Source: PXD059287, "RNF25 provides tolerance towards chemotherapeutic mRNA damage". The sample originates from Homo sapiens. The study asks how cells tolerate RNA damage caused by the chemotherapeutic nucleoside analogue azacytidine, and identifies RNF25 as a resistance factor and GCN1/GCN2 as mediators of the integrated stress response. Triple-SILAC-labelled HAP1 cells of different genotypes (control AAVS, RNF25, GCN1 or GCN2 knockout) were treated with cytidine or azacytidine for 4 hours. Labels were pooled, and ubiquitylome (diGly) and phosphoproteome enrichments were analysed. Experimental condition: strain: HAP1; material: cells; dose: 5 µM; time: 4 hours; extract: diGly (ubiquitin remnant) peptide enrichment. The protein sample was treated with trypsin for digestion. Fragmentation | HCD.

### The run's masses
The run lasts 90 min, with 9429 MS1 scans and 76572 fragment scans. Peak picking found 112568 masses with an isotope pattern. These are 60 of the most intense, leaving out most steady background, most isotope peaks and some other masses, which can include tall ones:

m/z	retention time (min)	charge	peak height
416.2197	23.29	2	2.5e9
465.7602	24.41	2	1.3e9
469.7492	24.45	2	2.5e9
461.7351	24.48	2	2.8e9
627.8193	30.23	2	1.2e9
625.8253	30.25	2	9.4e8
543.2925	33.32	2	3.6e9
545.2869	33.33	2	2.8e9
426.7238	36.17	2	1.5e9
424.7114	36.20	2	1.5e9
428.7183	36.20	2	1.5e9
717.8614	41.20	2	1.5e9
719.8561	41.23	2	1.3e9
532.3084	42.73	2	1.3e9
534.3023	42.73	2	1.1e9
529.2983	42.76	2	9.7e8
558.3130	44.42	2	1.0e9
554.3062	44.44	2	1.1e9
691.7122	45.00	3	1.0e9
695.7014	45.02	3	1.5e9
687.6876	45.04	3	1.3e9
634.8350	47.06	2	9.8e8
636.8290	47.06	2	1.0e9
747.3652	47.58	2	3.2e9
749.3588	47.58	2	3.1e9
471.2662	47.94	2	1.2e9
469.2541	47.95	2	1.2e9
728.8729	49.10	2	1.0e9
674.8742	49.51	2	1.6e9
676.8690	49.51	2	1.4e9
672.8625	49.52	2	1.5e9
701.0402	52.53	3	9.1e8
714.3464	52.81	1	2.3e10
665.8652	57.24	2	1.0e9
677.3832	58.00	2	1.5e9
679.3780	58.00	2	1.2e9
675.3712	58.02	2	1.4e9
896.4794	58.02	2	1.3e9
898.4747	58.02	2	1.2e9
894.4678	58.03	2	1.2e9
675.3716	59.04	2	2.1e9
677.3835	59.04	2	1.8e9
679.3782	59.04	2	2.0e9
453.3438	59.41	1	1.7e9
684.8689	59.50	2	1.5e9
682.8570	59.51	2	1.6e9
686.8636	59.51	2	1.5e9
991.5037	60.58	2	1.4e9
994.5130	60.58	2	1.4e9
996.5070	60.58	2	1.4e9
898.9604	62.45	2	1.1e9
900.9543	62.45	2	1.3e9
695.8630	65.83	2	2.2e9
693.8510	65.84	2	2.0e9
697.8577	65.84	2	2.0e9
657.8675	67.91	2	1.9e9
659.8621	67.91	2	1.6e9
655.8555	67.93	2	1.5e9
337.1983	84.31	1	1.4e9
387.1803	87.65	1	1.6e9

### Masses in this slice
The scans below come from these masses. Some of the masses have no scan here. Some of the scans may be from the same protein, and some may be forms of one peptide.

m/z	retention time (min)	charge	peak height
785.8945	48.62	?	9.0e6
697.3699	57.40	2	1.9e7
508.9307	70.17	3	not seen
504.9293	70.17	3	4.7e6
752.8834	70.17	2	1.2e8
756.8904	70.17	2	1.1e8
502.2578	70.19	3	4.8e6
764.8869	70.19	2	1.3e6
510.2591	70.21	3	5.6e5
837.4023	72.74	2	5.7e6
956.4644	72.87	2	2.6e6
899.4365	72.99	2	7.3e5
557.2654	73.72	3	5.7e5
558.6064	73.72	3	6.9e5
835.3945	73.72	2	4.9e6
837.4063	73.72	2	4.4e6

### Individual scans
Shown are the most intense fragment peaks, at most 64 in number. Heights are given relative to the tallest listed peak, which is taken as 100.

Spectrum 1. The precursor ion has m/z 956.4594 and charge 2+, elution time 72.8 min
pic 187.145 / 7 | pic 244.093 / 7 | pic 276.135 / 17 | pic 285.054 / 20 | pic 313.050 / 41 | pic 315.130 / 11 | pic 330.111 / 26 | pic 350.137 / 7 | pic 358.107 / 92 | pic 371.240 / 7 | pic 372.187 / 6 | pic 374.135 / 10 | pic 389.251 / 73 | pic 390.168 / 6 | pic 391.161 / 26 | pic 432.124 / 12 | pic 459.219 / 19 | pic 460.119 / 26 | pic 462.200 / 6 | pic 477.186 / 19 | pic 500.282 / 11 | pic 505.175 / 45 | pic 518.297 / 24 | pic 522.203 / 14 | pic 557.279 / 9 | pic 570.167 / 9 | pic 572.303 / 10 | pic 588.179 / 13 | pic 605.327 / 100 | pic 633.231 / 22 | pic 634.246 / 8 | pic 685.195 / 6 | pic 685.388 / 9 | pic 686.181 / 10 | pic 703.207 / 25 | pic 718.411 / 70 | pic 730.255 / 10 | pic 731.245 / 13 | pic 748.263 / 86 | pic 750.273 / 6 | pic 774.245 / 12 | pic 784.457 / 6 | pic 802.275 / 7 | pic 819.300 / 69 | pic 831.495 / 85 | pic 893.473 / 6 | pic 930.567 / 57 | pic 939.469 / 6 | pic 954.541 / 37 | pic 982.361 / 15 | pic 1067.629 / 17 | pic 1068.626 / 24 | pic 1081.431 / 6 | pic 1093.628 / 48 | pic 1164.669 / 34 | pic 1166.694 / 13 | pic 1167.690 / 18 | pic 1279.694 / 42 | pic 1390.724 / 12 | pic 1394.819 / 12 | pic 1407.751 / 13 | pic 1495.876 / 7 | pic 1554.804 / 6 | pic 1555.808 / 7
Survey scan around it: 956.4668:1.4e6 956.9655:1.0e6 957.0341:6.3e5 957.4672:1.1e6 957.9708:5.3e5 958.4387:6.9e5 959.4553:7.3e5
Annotation: y2 +K[+114.0429]K at 389.25; y3 +E at 518.30; y4 +S at 605.33; y5 +L at 718.41; y6 +L at 831.50; y7 +V at 930.57; y8 +Y at 1093.63; y9 +A at 1164.67; y10 +D at 1279.69; y11 +Q at 1407.75; b2 +C[+125.0477]E at 358.11; b3 +F at 505.18; b4 +Q at 633.23; b5 +D at 748.26; b6 +A at 819.30; b7 +Y at 982.36; b8 +V at 1081.43; y2-H2O at 371.24; y3-H2O at 500.28; y11-NH3 at 1390.72; b5-H2O at 730.26; b6-NH3 at 802.28; a2 at 330.11; a3 at 477.19; QD internal at 244.09; FQ internal at 276.14; QDA internal at 315.13; DAY internal at 350.14; EK[+114.0429] internal at 372.19; FQD internal at 391.16; SEK[+114.0429] internal at 459.22; FQDA internal at 462.20; LSEK[+114.0429] internal at 572.30
Candidate: C[+125.0477]EFQDAYVLLSEK[+114.0429]K
Confidence: 90%
Protein: 60 kDa heat shock protein, mitochondrial (HSPD1, P10809)

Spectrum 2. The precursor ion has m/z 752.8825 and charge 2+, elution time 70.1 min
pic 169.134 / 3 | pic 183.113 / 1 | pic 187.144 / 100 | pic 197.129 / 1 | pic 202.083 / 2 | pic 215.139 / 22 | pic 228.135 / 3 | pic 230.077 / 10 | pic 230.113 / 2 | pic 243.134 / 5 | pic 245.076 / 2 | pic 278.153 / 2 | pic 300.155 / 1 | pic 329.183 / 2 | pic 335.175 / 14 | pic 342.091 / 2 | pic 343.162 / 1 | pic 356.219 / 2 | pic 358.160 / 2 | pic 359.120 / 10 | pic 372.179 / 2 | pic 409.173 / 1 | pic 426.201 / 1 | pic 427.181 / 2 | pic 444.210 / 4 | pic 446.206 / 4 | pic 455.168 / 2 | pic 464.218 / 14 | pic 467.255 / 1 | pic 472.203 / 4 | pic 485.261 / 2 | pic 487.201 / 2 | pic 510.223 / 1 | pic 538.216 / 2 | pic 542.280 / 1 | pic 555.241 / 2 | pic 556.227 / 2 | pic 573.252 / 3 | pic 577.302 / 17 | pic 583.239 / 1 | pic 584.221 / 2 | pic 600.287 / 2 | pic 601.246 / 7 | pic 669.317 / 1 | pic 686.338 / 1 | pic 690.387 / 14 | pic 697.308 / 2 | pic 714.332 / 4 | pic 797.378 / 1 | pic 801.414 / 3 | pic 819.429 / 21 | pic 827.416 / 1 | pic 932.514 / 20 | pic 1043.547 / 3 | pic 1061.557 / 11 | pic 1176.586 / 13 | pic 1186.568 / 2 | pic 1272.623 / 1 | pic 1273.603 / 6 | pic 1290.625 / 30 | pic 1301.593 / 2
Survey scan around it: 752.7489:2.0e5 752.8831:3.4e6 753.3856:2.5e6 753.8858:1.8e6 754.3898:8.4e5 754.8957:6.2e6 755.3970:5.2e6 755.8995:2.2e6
Annotation: y2 +MK at 278.15; y3 +G at 335.18; y4 +E at 464.22; y5 +I at 577.30; y6 +I at 690.39; y7 +E at 819.43; y8 +L at 932.51; y9 +E at 1061.56; y10 +D at 1176.59; y11 +N at 1290.63; b2 +TL at 215.14; b3 +N at 329.18; b4 +D at 444.21; b5 +E at 573.25; b6 +L at 686.34; y4-H2O at 446.21; y7-H2O at 801.41; y9-H2O at 1043.55; y11-H2O at 1272.62; y11-NH3 at 1273.60; b2-H2O at 197.13; b4-H2O at 426.20; b4-NH3 at 427.18; b5-H2O at 555.24; b5-NH3 at 556.23; a2 at 187.14; ND-CO internal at 202.08; LN internal at 228.14; ND internal at 230.08; EL internal at 243.13; DE internal at 245.08; IEG internal at 300.16; LND internal at 343.16; LEI internal at 356.22; DEL internal at 358.16; NDE internal at 359.12; ELE internal at 372.18; LNDE internal at 472.20; ELEI internal at 485.26; DELE internal at 487.20
Candidate: TLNDELEIIEGMK
Confidence: 99%
Protein: 60 kDa heat shock protein, mitochondrial (HSPD1, P10809)

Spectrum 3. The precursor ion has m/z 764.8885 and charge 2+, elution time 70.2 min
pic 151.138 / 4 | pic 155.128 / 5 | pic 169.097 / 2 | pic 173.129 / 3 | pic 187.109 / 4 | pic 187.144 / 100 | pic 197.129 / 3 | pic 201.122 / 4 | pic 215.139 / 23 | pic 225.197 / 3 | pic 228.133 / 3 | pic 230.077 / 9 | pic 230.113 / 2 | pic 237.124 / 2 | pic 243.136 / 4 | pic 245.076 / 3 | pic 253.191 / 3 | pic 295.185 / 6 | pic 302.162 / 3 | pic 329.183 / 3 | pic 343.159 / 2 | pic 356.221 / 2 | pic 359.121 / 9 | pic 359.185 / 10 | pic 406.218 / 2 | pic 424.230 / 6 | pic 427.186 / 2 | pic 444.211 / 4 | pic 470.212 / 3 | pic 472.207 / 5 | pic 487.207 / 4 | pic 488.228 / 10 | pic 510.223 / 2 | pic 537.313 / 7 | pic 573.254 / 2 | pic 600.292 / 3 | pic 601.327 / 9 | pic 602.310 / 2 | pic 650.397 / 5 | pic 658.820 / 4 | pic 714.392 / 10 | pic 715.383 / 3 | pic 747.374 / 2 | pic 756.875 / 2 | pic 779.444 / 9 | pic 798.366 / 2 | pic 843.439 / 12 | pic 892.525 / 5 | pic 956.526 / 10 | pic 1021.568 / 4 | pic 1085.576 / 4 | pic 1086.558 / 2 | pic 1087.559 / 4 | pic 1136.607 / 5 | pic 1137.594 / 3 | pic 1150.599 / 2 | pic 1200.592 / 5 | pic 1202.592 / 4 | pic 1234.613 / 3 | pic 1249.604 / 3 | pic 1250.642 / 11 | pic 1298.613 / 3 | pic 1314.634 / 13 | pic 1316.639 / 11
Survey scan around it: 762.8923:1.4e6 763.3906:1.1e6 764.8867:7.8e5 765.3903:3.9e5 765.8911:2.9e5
Compared with scan 2, the neutral mass is about 24.01 Da heavier. Shared peaks include that scan's b2, b3, b4 and b5. Shifted by that mass: scan 2's y2 to 302.16, y3 to 359.19, y4 to 488.23, y6 to 714.39, y7 to 843.44.
Annotation: y1 +K[Label:13C(6)15N(2)] at 155.13; y2 +M[Oxidation] at 302.16; y3 +G at 359.19; y4 +E at 488.23; y6 +II at 714.39; y7 +E at 843.44; y8 +L at 956.53; y9 +E at 1085.58; y10 +D at 1200.59; y11 +N at 1314.63; b2 +TL at 215.14; b3 +N at 329.18; b4 +D at 444.21; b5 +E at 573.25; y3-CH4SO at 295.19; y4-CH4SO at 424.23; y4-H2O at 470.21; y5-CH4SO at 537.31; y6-CH4SO at 650.40; y7-CH4SO at 779.44; y8-CH4SO at 892.53; y9-CH4SO at 1021.57; y11-CH4SO at 1250.64; b2-H2O at 197.13; b4-NH3 at 427.19; a2 at 187.14; LN internal at 228.13; ND internal at 230.08; EL internal at 243.14; DE internal at 245.08; LND internal at 343.16; LEI internal at 356.22; NDE internal at 359.12; LNDE internal at 472.21; DELE internal at 487.21
Candidate: TLNDELEIIEGM[Oxidation]K[Label:13C(6)15N(2)]
Confidence: 99%
Protein: 60 kDa heat shock protein, mitochondrial (HSPD1, P10809)

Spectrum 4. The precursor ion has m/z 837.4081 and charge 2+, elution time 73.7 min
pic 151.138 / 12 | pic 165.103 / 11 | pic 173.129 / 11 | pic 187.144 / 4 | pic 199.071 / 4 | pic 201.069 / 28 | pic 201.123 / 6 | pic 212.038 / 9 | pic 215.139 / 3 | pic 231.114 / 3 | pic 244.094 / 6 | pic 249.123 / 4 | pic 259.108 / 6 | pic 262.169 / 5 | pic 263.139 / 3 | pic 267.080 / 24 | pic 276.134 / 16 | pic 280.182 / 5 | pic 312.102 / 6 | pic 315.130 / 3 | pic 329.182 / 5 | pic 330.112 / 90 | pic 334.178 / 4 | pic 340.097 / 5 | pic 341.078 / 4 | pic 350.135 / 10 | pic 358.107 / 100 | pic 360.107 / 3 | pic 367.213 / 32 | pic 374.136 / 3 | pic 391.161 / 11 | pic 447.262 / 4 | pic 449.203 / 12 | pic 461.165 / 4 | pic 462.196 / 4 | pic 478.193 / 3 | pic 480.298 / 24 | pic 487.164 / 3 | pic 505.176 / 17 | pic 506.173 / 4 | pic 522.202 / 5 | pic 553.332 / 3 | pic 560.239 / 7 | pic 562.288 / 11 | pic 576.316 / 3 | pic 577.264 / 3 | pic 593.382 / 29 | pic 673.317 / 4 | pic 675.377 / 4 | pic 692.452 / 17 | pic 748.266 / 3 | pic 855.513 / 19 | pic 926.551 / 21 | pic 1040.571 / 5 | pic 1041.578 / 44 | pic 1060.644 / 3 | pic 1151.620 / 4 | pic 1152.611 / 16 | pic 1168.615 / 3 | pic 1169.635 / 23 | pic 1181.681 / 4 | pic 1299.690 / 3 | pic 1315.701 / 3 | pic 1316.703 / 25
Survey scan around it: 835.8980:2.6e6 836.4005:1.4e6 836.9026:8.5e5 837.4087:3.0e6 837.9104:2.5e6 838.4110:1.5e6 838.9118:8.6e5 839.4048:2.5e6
Against scan 1, the neutral mass is about 238.10 Da lighter. Shared peaks include scan 1's b2, b3 and b5. Moved by the same mass: that scan's y5 to 480.30 (y4 here), y6 to 593.38 (y5 here), y7 to 692.45 (y6 here), y8 to 855.51 (y7 here), y9 to 926.55 (y8 here).
Annotation: y1 +K[+4.0251] at 151.14; y2 +E at 280.18; y3 +S at 367.21; y4 +L at 480.30; y5 +L at 593.38; y6 +V at 692.45; y7 +Y at 855.51; y8 +A at 926.55; y9 +D at 1041.58; y10 +Q at 1169.64; y11 +F at 1316.70; b2 +C[+125.0477]E at 358.11; b3 +F at 505.18; b5 +QD at 748.27; y2-H2O at 262.17; y10-H2O at 1151.62; y10-NH3 at 1152.61; y10-H2O²⁺ at 576.32; y11-NH3 at 1299.69; b2-H2O at 340.10; b3-H2O at 487.16; a1 at 201.07; a2 at 330.11; LS-CO internal at 173.13; LS internal at 201.12; QD internal at 244.09; YV internal at 263.14; FQ internal at 276.13; QDA internal at 315.13; AYV internal at 334.18; DAY internal at 350.14; FQD internal at 391.16; AYVL internal at 447.26; DAYV internal at 449.20; FQDA internal at 462.20; QDAY internal at 478.19
Candidate: C[+125.0477]EFQDAYVLLSEK[+4.0251]
Confidence: 90%
Protein: 60 kDa heat shock protein, mitochondrial (HSPD1, P10809)

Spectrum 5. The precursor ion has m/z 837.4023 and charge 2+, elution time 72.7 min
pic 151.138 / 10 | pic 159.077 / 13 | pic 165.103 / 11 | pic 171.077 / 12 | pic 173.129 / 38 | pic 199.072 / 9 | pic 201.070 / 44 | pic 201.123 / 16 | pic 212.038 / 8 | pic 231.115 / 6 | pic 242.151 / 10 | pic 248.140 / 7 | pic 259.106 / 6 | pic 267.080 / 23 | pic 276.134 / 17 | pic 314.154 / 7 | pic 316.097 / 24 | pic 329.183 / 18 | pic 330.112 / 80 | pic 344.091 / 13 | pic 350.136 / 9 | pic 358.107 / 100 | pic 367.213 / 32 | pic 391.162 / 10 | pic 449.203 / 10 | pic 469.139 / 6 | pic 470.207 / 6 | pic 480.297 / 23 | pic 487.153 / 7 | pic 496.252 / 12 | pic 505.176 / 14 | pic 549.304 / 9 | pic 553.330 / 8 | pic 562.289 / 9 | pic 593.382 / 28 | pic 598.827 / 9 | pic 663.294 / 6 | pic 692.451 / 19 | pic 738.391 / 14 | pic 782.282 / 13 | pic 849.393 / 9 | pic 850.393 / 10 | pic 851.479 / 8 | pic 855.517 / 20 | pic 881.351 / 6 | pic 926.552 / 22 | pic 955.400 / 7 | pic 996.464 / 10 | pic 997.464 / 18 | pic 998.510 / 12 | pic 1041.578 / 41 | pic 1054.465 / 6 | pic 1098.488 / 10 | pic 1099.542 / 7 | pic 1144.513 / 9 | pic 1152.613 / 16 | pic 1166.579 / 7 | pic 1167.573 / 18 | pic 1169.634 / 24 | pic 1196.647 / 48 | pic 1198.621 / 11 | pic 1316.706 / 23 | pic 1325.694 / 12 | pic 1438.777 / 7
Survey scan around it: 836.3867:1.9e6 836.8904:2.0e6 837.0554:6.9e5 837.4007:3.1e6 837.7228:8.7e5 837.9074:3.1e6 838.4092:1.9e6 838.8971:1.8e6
Same precursor as scan 4. Shared peaks include scan 4's y4, y5, y6, y7, y8, y9, y10 and y11.
Annotation: y1 +K[+4.0251] at 151.14; y3 +SE at 367.21; y4 +L at 480.30; y5 +L at 593.38; y6 +V at 692.45; y7 +Y at 855.52; y8 +A at 926.55; y9 +D at 1041.58; y10 +Q at 1169.63; y11 +F at 1316.71; b2 +C[+125.0477]E at 358.11; b3 +F at 505.18; y10-NH3 at 1152.61; a1 at 201.07; a2 at 330.11; LS-CO internal at 173.13; LS internal at 201.12; FQ-CO internal at 248.14; FQ internal at 276.13; DAY internal at 350.14; FQD internal at 391.16; DAYV internal at 449.20
Candidate: C[+125.0477]EFQDAYVLLSEK[+4.0251]
Confidence: 90%
Protein: 60 kDa heat shock protein, mitochondrial (HSPD1, P10809)

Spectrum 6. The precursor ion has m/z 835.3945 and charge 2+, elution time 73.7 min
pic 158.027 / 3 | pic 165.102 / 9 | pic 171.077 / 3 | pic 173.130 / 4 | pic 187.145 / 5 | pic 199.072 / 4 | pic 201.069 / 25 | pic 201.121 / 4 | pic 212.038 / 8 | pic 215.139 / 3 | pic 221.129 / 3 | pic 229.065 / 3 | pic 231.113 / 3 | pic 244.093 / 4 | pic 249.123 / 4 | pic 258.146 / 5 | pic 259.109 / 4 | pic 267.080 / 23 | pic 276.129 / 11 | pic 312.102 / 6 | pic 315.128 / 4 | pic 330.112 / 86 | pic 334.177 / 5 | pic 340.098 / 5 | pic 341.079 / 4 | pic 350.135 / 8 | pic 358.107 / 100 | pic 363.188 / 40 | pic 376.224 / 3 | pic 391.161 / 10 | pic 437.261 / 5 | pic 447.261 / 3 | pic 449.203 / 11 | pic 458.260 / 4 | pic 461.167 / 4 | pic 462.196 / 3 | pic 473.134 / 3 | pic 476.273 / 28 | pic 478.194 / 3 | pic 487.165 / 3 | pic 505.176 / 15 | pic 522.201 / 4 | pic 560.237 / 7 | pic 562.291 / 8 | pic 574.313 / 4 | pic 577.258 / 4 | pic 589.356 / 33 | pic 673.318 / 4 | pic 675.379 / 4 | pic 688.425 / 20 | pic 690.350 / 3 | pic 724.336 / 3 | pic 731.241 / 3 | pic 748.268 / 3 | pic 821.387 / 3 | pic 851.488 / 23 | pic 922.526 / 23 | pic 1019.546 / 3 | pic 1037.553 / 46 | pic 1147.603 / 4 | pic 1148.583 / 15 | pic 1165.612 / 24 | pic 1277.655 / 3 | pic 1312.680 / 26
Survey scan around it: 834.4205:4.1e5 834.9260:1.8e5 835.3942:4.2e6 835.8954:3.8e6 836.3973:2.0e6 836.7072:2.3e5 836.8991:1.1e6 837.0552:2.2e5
Against scan 5, this peptide measures about 4.02 Da lighter. The peaks in common include scan 5's b2 and b3. Moved by the same mass: that scan's y3 to 363.19, y4 to 476.27, y5 to 589.36, y6 to 688.43, y7 to 851.49.
Annotation: y3 +SEK at 363.19; y4 +L at 476.27; y5 +L at 589.36; y6 +V at 688.43; y7 +Y at 851.49; y8 +A at 922.53; y9 +D at 1037.55; y10 +Q at 1165.61; y11 +F at 1312.68; b2 +C[+125.0477]E at 358.11; b3 +F at 505.18; b5 +QD at 748.27; y2-H2O at 258.15; y4-H2O at 458.26; y9-H2O at 1019.55; y10-H2O at 1147.60; y10-NH3 at 1148.58; b2-H2O at 340.10; b3-H2O at 487.17; b5-NH3 at 731.24; a1 at 201.07; a2 at 330.11; QD internal at 244.09; QDA internal at 315.13; AYV internal at 334.18; DAY internal at 350.14; YVL internal at 376.22; FQD internal at 391.16; AYVL internal at 447.26; DAYV internal at 449.20; FQDA internal at 462.20; QDAY internal at 478.19
Candidate: C[+125.0477]EFQDAYVLLSEK
Confidence: 90%
Protein: 60 kDa heat shock protein, mitochondrial (HSPD1, P10809)

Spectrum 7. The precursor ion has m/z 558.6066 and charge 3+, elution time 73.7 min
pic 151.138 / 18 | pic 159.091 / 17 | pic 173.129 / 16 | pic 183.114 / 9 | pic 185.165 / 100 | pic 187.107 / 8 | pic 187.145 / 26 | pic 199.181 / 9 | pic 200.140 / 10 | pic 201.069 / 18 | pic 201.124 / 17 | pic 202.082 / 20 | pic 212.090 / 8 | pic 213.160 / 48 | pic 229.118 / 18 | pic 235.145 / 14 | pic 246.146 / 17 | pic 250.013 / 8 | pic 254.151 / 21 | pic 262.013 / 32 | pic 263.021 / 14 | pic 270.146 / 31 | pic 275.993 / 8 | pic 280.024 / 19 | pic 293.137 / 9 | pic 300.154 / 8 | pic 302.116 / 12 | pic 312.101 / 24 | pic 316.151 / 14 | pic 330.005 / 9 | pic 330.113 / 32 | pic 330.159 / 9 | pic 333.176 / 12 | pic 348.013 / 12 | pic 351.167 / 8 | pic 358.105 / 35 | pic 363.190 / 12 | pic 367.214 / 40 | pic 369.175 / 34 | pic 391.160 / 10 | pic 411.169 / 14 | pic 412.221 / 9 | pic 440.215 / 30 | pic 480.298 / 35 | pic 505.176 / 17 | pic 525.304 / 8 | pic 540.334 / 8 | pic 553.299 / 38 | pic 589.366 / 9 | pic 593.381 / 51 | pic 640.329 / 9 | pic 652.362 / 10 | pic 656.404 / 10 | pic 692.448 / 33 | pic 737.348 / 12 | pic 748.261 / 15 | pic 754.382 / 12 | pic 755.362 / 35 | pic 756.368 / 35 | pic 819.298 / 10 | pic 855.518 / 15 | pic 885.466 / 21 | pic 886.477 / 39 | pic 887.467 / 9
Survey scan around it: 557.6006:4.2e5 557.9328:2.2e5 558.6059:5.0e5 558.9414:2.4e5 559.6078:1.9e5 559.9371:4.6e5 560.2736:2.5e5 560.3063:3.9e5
The same neutral mass as scan 4, at another charge and at about the same time. Shared peaks include scan 4's b3, b5, y1, y3, y4, y5, y6 and y7.
Annotation: y1 +K[+4.0251] at 151.14; y3 +SE at 367.21; y4 +L at 480.30; y5 +L at 593.38; y6 +V at 692.45; y7 +Y at 855.52; b2 +C[+125.0477]E at 358.11; b3 +F at 505.18; b5 +QD at 748.26; b6 +A at 819.30; a1 at 201.07; a2 at 330.11; FQD internal at 391.16
Candidate: C[+125.0477]EFQDAYVLLSEK[+4.0251]
Confidence: 90%
Protein: 60 kDa heat shock protein, mitochondrial (HSPD1, P10809)

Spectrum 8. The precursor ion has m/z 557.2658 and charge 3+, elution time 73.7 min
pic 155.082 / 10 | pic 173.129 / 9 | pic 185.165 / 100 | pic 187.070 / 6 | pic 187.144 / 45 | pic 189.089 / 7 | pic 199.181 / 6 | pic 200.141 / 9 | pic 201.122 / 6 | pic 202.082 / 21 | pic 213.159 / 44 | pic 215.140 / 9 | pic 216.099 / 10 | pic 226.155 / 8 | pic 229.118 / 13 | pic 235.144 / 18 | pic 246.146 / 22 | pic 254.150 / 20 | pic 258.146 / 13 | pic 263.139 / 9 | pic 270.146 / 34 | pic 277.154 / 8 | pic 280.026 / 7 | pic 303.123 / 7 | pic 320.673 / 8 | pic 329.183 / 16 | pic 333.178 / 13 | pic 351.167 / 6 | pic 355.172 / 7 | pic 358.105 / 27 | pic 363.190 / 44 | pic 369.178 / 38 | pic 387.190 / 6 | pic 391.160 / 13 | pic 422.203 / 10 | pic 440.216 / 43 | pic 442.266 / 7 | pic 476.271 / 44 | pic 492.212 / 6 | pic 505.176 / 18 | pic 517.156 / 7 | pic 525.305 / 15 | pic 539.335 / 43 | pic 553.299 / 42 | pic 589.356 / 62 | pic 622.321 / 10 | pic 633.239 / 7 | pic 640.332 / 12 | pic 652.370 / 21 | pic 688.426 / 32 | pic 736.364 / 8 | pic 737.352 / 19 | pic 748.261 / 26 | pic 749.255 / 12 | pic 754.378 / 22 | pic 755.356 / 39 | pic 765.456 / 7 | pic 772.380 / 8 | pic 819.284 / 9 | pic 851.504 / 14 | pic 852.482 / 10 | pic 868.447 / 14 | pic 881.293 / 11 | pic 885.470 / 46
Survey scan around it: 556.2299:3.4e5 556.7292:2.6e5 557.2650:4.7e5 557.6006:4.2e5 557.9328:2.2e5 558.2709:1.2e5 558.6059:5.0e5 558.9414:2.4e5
Same neutral mass as scan 6, at another charge and at about the same time. The peaks in common include that scan's b2, b3, b5, y3, y4, y5, y6 and y7.
Annotation: y3 +SEK at 363.19; y4 +L at 476.27; y5 +L at 589.36; y6 +V at 688.43; y7 +Y at 851.50; b2 +C[+125.0477]E at 358.11; b3 +F at 505.18; b4 +Q at 633.24; b5 +D at 748.26; b6 +A at 819.28; y2-H2O at 258.15; FQD internal at 391.16
Candidate: C[+125.0477]EFQDAYVLLSEK
Confidence: 90%
Protein: 60 kDa heat shock protein, mitochondrial (HSPD1, P10809)

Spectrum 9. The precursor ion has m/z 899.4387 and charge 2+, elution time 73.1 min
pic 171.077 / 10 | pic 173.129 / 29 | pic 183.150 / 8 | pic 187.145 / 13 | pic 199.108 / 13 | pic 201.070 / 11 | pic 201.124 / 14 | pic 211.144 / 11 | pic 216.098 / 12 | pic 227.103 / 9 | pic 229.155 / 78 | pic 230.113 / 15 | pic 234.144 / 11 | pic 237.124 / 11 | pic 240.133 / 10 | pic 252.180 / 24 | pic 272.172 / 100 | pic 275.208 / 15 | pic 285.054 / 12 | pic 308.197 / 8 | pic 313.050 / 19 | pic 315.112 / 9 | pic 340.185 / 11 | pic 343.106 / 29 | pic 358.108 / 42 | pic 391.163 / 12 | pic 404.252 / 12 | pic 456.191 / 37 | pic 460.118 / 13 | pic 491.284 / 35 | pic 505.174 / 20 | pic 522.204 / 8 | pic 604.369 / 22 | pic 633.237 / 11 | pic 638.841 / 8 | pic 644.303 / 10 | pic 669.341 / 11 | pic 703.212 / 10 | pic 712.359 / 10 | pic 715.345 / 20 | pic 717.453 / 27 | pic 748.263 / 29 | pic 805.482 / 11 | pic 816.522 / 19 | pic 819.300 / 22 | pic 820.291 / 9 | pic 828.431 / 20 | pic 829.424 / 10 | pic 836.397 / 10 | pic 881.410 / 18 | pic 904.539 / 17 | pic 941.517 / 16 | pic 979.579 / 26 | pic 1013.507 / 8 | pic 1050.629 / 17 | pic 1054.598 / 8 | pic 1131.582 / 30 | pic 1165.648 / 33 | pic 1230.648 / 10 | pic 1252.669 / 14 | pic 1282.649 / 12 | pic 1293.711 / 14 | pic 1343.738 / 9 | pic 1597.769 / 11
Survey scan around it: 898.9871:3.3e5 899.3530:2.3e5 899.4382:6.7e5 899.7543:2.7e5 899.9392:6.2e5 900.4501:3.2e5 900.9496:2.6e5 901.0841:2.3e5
Relative to scan 1, this peptide measures about 114.04 Da lighter. The peaks in common include scan 1's b2, b3, b4, b5 and b6. Moved by the same mass: that scan's y2 to 275.21, y3 to 404.25, y4 to 491.28, y5 to 604.37, y6 to 717.45.
Annotation: y2 +KK at 275.21; y3 +E at 404.25; y4 +S at 491.28; y5 +L at 604.37; y6 +L at 717.45; y7 +V at 816.52; y8 +Y at 979.58; y9 +A at 1050.63; y10 +D at 1165.65; y11 +Q at 1293.71; b2 +C[+125.0477]E at 358.11; b3 +F at 505.17; b4 +Q at 633.24; b5 +D at 748.26; b6 +A at 819.30; y11-NH3²⁺ at 638.84; a1 at 201.07; FQD internal at 391.16
Candidate: C[+125.0477]EFQDAYVLLSEKK
Confidence: 90%
Protein: 60 kDa heat shock protein, mitochondrial (HSPD1, P10809)

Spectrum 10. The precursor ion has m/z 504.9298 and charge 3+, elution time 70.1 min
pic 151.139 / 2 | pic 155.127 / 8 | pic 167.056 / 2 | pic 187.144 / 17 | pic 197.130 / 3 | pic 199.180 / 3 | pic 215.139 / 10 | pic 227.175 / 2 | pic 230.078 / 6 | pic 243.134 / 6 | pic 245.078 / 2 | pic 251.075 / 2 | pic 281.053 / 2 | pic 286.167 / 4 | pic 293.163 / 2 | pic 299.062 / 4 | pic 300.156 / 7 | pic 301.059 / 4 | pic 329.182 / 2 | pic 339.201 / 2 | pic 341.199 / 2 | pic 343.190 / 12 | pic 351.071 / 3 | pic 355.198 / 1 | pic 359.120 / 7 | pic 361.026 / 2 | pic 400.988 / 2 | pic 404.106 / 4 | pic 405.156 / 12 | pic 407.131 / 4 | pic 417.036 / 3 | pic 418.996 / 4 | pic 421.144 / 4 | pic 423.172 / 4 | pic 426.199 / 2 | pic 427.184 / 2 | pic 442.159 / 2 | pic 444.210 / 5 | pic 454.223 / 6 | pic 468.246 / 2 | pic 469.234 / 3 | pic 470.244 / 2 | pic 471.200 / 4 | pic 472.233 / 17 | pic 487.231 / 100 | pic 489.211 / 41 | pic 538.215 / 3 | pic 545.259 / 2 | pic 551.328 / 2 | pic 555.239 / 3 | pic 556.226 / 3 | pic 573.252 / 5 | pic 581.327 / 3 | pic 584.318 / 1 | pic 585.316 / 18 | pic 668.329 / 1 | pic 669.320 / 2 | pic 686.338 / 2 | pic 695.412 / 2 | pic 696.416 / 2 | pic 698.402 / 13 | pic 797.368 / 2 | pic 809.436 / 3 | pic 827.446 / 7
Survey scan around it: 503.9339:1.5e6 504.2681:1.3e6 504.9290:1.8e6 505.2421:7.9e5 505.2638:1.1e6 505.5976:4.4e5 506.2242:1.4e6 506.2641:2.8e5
Against scan 2, the neutral mass is about 8.02 Da heavier. Shared peaks include that scan's b2, b3, b4, b5 and b6. Moved by the same mass: scan 2's y2 to 286.17, y3 to 343.19, y4 to 472.23, y5 to 585.32, y6 to 698.40.
Annotation: y1 +K[Label:13C(6)15N(2)] at 155.13; y2 +M at 286.17; y3 +G at 343.19; y4 +E at 472.23; y5 +I at 585.32; y5²⁺ at 293.16; y6 +I at 698.40; y7 +E at 827.45; b2 +TL at 215.14; b3 +N at 329.18; b4 +D at 444.21; b5 +E at 573.25; b6 +L at 686.34; y4-H2O at 454.22; y7-H2O at 809.44; b2-H2O at 197.13; b4-H2O at 426.20; b4-NH3 at 427.18; b5-H2O at 555.24; b5-NH3 at 556.23; b6-H2O at 668.33; b7-H2O at 797.37; a2 at 187.14; a5 at 545.26; IEG internal at 300.16; NDE internal at 359.12
Candidate: TLNDELEIIEGMK[Label:13C(6)15N(2)]
Confidence: 99%
Protein: 60 kDa heat shock protein, mitochondrial (HSPD1, P10809)

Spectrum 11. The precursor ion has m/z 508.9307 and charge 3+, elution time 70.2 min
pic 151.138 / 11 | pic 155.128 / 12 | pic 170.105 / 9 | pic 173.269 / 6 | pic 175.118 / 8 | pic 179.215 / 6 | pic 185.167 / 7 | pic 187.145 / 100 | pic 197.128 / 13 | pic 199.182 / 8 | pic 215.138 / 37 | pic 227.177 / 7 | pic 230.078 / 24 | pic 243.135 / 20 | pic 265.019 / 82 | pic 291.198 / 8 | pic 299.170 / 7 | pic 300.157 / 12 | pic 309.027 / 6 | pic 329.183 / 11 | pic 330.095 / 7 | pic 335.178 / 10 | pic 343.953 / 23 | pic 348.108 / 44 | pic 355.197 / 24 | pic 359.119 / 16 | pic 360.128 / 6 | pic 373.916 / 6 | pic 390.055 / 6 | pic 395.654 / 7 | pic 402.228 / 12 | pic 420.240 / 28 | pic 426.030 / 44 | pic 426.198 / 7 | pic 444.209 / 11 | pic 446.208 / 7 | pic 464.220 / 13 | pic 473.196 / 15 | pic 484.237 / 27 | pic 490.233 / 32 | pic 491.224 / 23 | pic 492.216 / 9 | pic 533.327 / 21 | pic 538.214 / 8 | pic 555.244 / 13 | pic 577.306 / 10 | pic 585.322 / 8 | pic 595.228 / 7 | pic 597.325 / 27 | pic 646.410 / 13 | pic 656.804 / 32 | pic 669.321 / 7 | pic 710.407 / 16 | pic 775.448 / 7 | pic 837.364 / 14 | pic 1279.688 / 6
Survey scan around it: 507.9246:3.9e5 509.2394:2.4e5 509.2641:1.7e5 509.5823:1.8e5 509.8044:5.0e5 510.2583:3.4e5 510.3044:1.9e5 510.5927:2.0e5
Compared with scan 3, this peptide measures about 3.99 Da lighter. Shared peaks include that scan's b2, b3 and b4. Shifted by that mass: scan 3's y1 to 151.14, y3 to 355.20, y4 to 484.24, y6 to 710.41.
Annotation: y1 +K[Label:2H(4)] at 151.14; y3 +GM[Oxidation] at 355.20; y4 +E at 484.24; y5 +I at 597.33; y5²⁺ at 299.17; y6 +I at 710.41; b2 +TL at 215.14; b3 +N at 329.18; b4 +D at 444.21; y3-CH4SO at 291.20; y4-CH4SO at 420.24; y5-CH4SO at 533.33; y6-CH4SO at 646.41; y7-CH4SO at 775.45; b2-H2O at 197.13; b4-H2O at 426.20; b5-H2O at 555.24; b6-NH3 at 669.32; a2 at 187.15; IEG internal at 300.16; NDE internal at 359.12
Candidate: TLNDELEIIEGM[Oxidation]K[Label:2H(4)]
Confidence: 99%
Protein: 60 kDa heat shock protein, mitochondrial (HSPD1, P10809)

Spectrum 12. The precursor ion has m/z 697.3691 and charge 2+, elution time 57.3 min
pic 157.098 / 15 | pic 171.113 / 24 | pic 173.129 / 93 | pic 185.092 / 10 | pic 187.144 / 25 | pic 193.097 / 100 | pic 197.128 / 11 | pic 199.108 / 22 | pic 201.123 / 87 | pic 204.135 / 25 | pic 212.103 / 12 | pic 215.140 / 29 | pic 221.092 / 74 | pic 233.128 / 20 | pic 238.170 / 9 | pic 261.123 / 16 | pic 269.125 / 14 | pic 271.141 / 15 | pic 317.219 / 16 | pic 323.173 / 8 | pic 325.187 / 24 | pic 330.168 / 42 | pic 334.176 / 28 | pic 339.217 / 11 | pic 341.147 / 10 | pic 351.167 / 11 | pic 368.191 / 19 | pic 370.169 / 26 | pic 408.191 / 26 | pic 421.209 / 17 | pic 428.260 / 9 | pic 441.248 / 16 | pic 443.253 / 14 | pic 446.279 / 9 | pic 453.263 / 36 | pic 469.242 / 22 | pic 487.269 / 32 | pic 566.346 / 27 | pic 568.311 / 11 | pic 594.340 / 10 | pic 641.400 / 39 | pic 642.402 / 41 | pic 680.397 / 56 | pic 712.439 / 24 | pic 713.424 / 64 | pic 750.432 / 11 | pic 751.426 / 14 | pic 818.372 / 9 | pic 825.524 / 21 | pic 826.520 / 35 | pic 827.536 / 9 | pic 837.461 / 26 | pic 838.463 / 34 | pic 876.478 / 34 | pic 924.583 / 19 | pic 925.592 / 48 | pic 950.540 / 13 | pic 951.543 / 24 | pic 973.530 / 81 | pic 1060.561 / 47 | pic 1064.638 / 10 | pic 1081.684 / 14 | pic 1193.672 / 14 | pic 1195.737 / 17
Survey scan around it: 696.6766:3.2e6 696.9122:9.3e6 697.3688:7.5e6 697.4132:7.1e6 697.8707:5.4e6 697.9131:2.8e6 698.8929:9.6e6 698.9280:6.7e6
Annotation: y2 +SK[Label:2H(4)] at 238.17; y3 +T at 339.22; y4 +N at 453.26; y5 +I at 566.35; y7 +YF at 876.48; y8 +P at 973.53; y8²⁺ at 487.27; y9 +S at 1060.56; b2 +GY at 221.09; b3 +I at 334.18; b4 +S at 421.21; a2 at 193.10; PYF internal at 408.19
Candidate: GYISPYFINTSK[Label:2H(4)]
Confidence: 99%
Protein: 60 kDa heat shock protein, mitochondrial (HSPD1, P10809)

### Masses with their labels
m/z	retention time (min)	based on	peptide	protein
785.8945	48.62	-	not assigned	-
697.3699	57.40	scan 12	GYISPYFINTSK[Label:2H(4)]	HSPD1
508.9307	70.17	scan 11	TLNDELEIIEGM[Oxidation]K[Label:2H(4)]	HSPD1
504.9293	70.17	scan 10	TLNDELEIIEGMK[Label:13C(6)15N(2)]	HSPD1
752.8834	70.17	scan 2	TLNDELEIIEGMK	HSPD1
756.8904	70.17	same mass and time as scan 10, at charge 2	TLNDELEIIEGMK[Label:13C(6)15N(2)]	HSPD1
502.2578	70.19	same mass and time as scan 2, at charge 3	TLNDELEIIEGMK	HSPD1
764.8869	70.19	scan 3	TLNDELEIIEGM[Oxidation]K[Label:13C(6)15N(2)]	HSPD1
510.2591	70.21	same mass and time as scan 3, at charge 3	TLNDELEIIEGM[Oxidation]K[Label:13C(6)15N(2)]	HSPD1
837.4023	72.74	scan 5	C[+125.0477]EFQDAYVLLSEK[+4.0251]	HSPD1
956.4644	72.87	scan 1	C[+125.0477]EFQDAYVLLSEK[+114.0429]K	HSPD1
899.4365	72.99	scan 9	C[+125.0477]EFQDAYVLLSEKK	HSPD1
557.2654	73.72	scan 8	C[+125.0477]EFQDAYVLLSEK	HSPD1
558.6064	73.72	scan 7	C[+125.0477]EFQDAYVLLSEK[+4.0251]	HSPD1
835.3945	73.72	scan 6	C[+125.0477]EFQDAYVLLSEK	HSPD1
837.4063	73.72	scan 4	C[+125.0477]EFQDAYVLLSEK[+4.0251]	HSPD1

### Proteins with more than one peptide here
- Scans 1, 2, 3, 4, 5, 6, 7, 8, 9, 10, 11 and 12: 4 peptides of 60 kDa heat shock protein, mitochondrial (HSPD1, P10809). These scans cover residues 206-218, 222-233 and 237-250 of its 573 residues.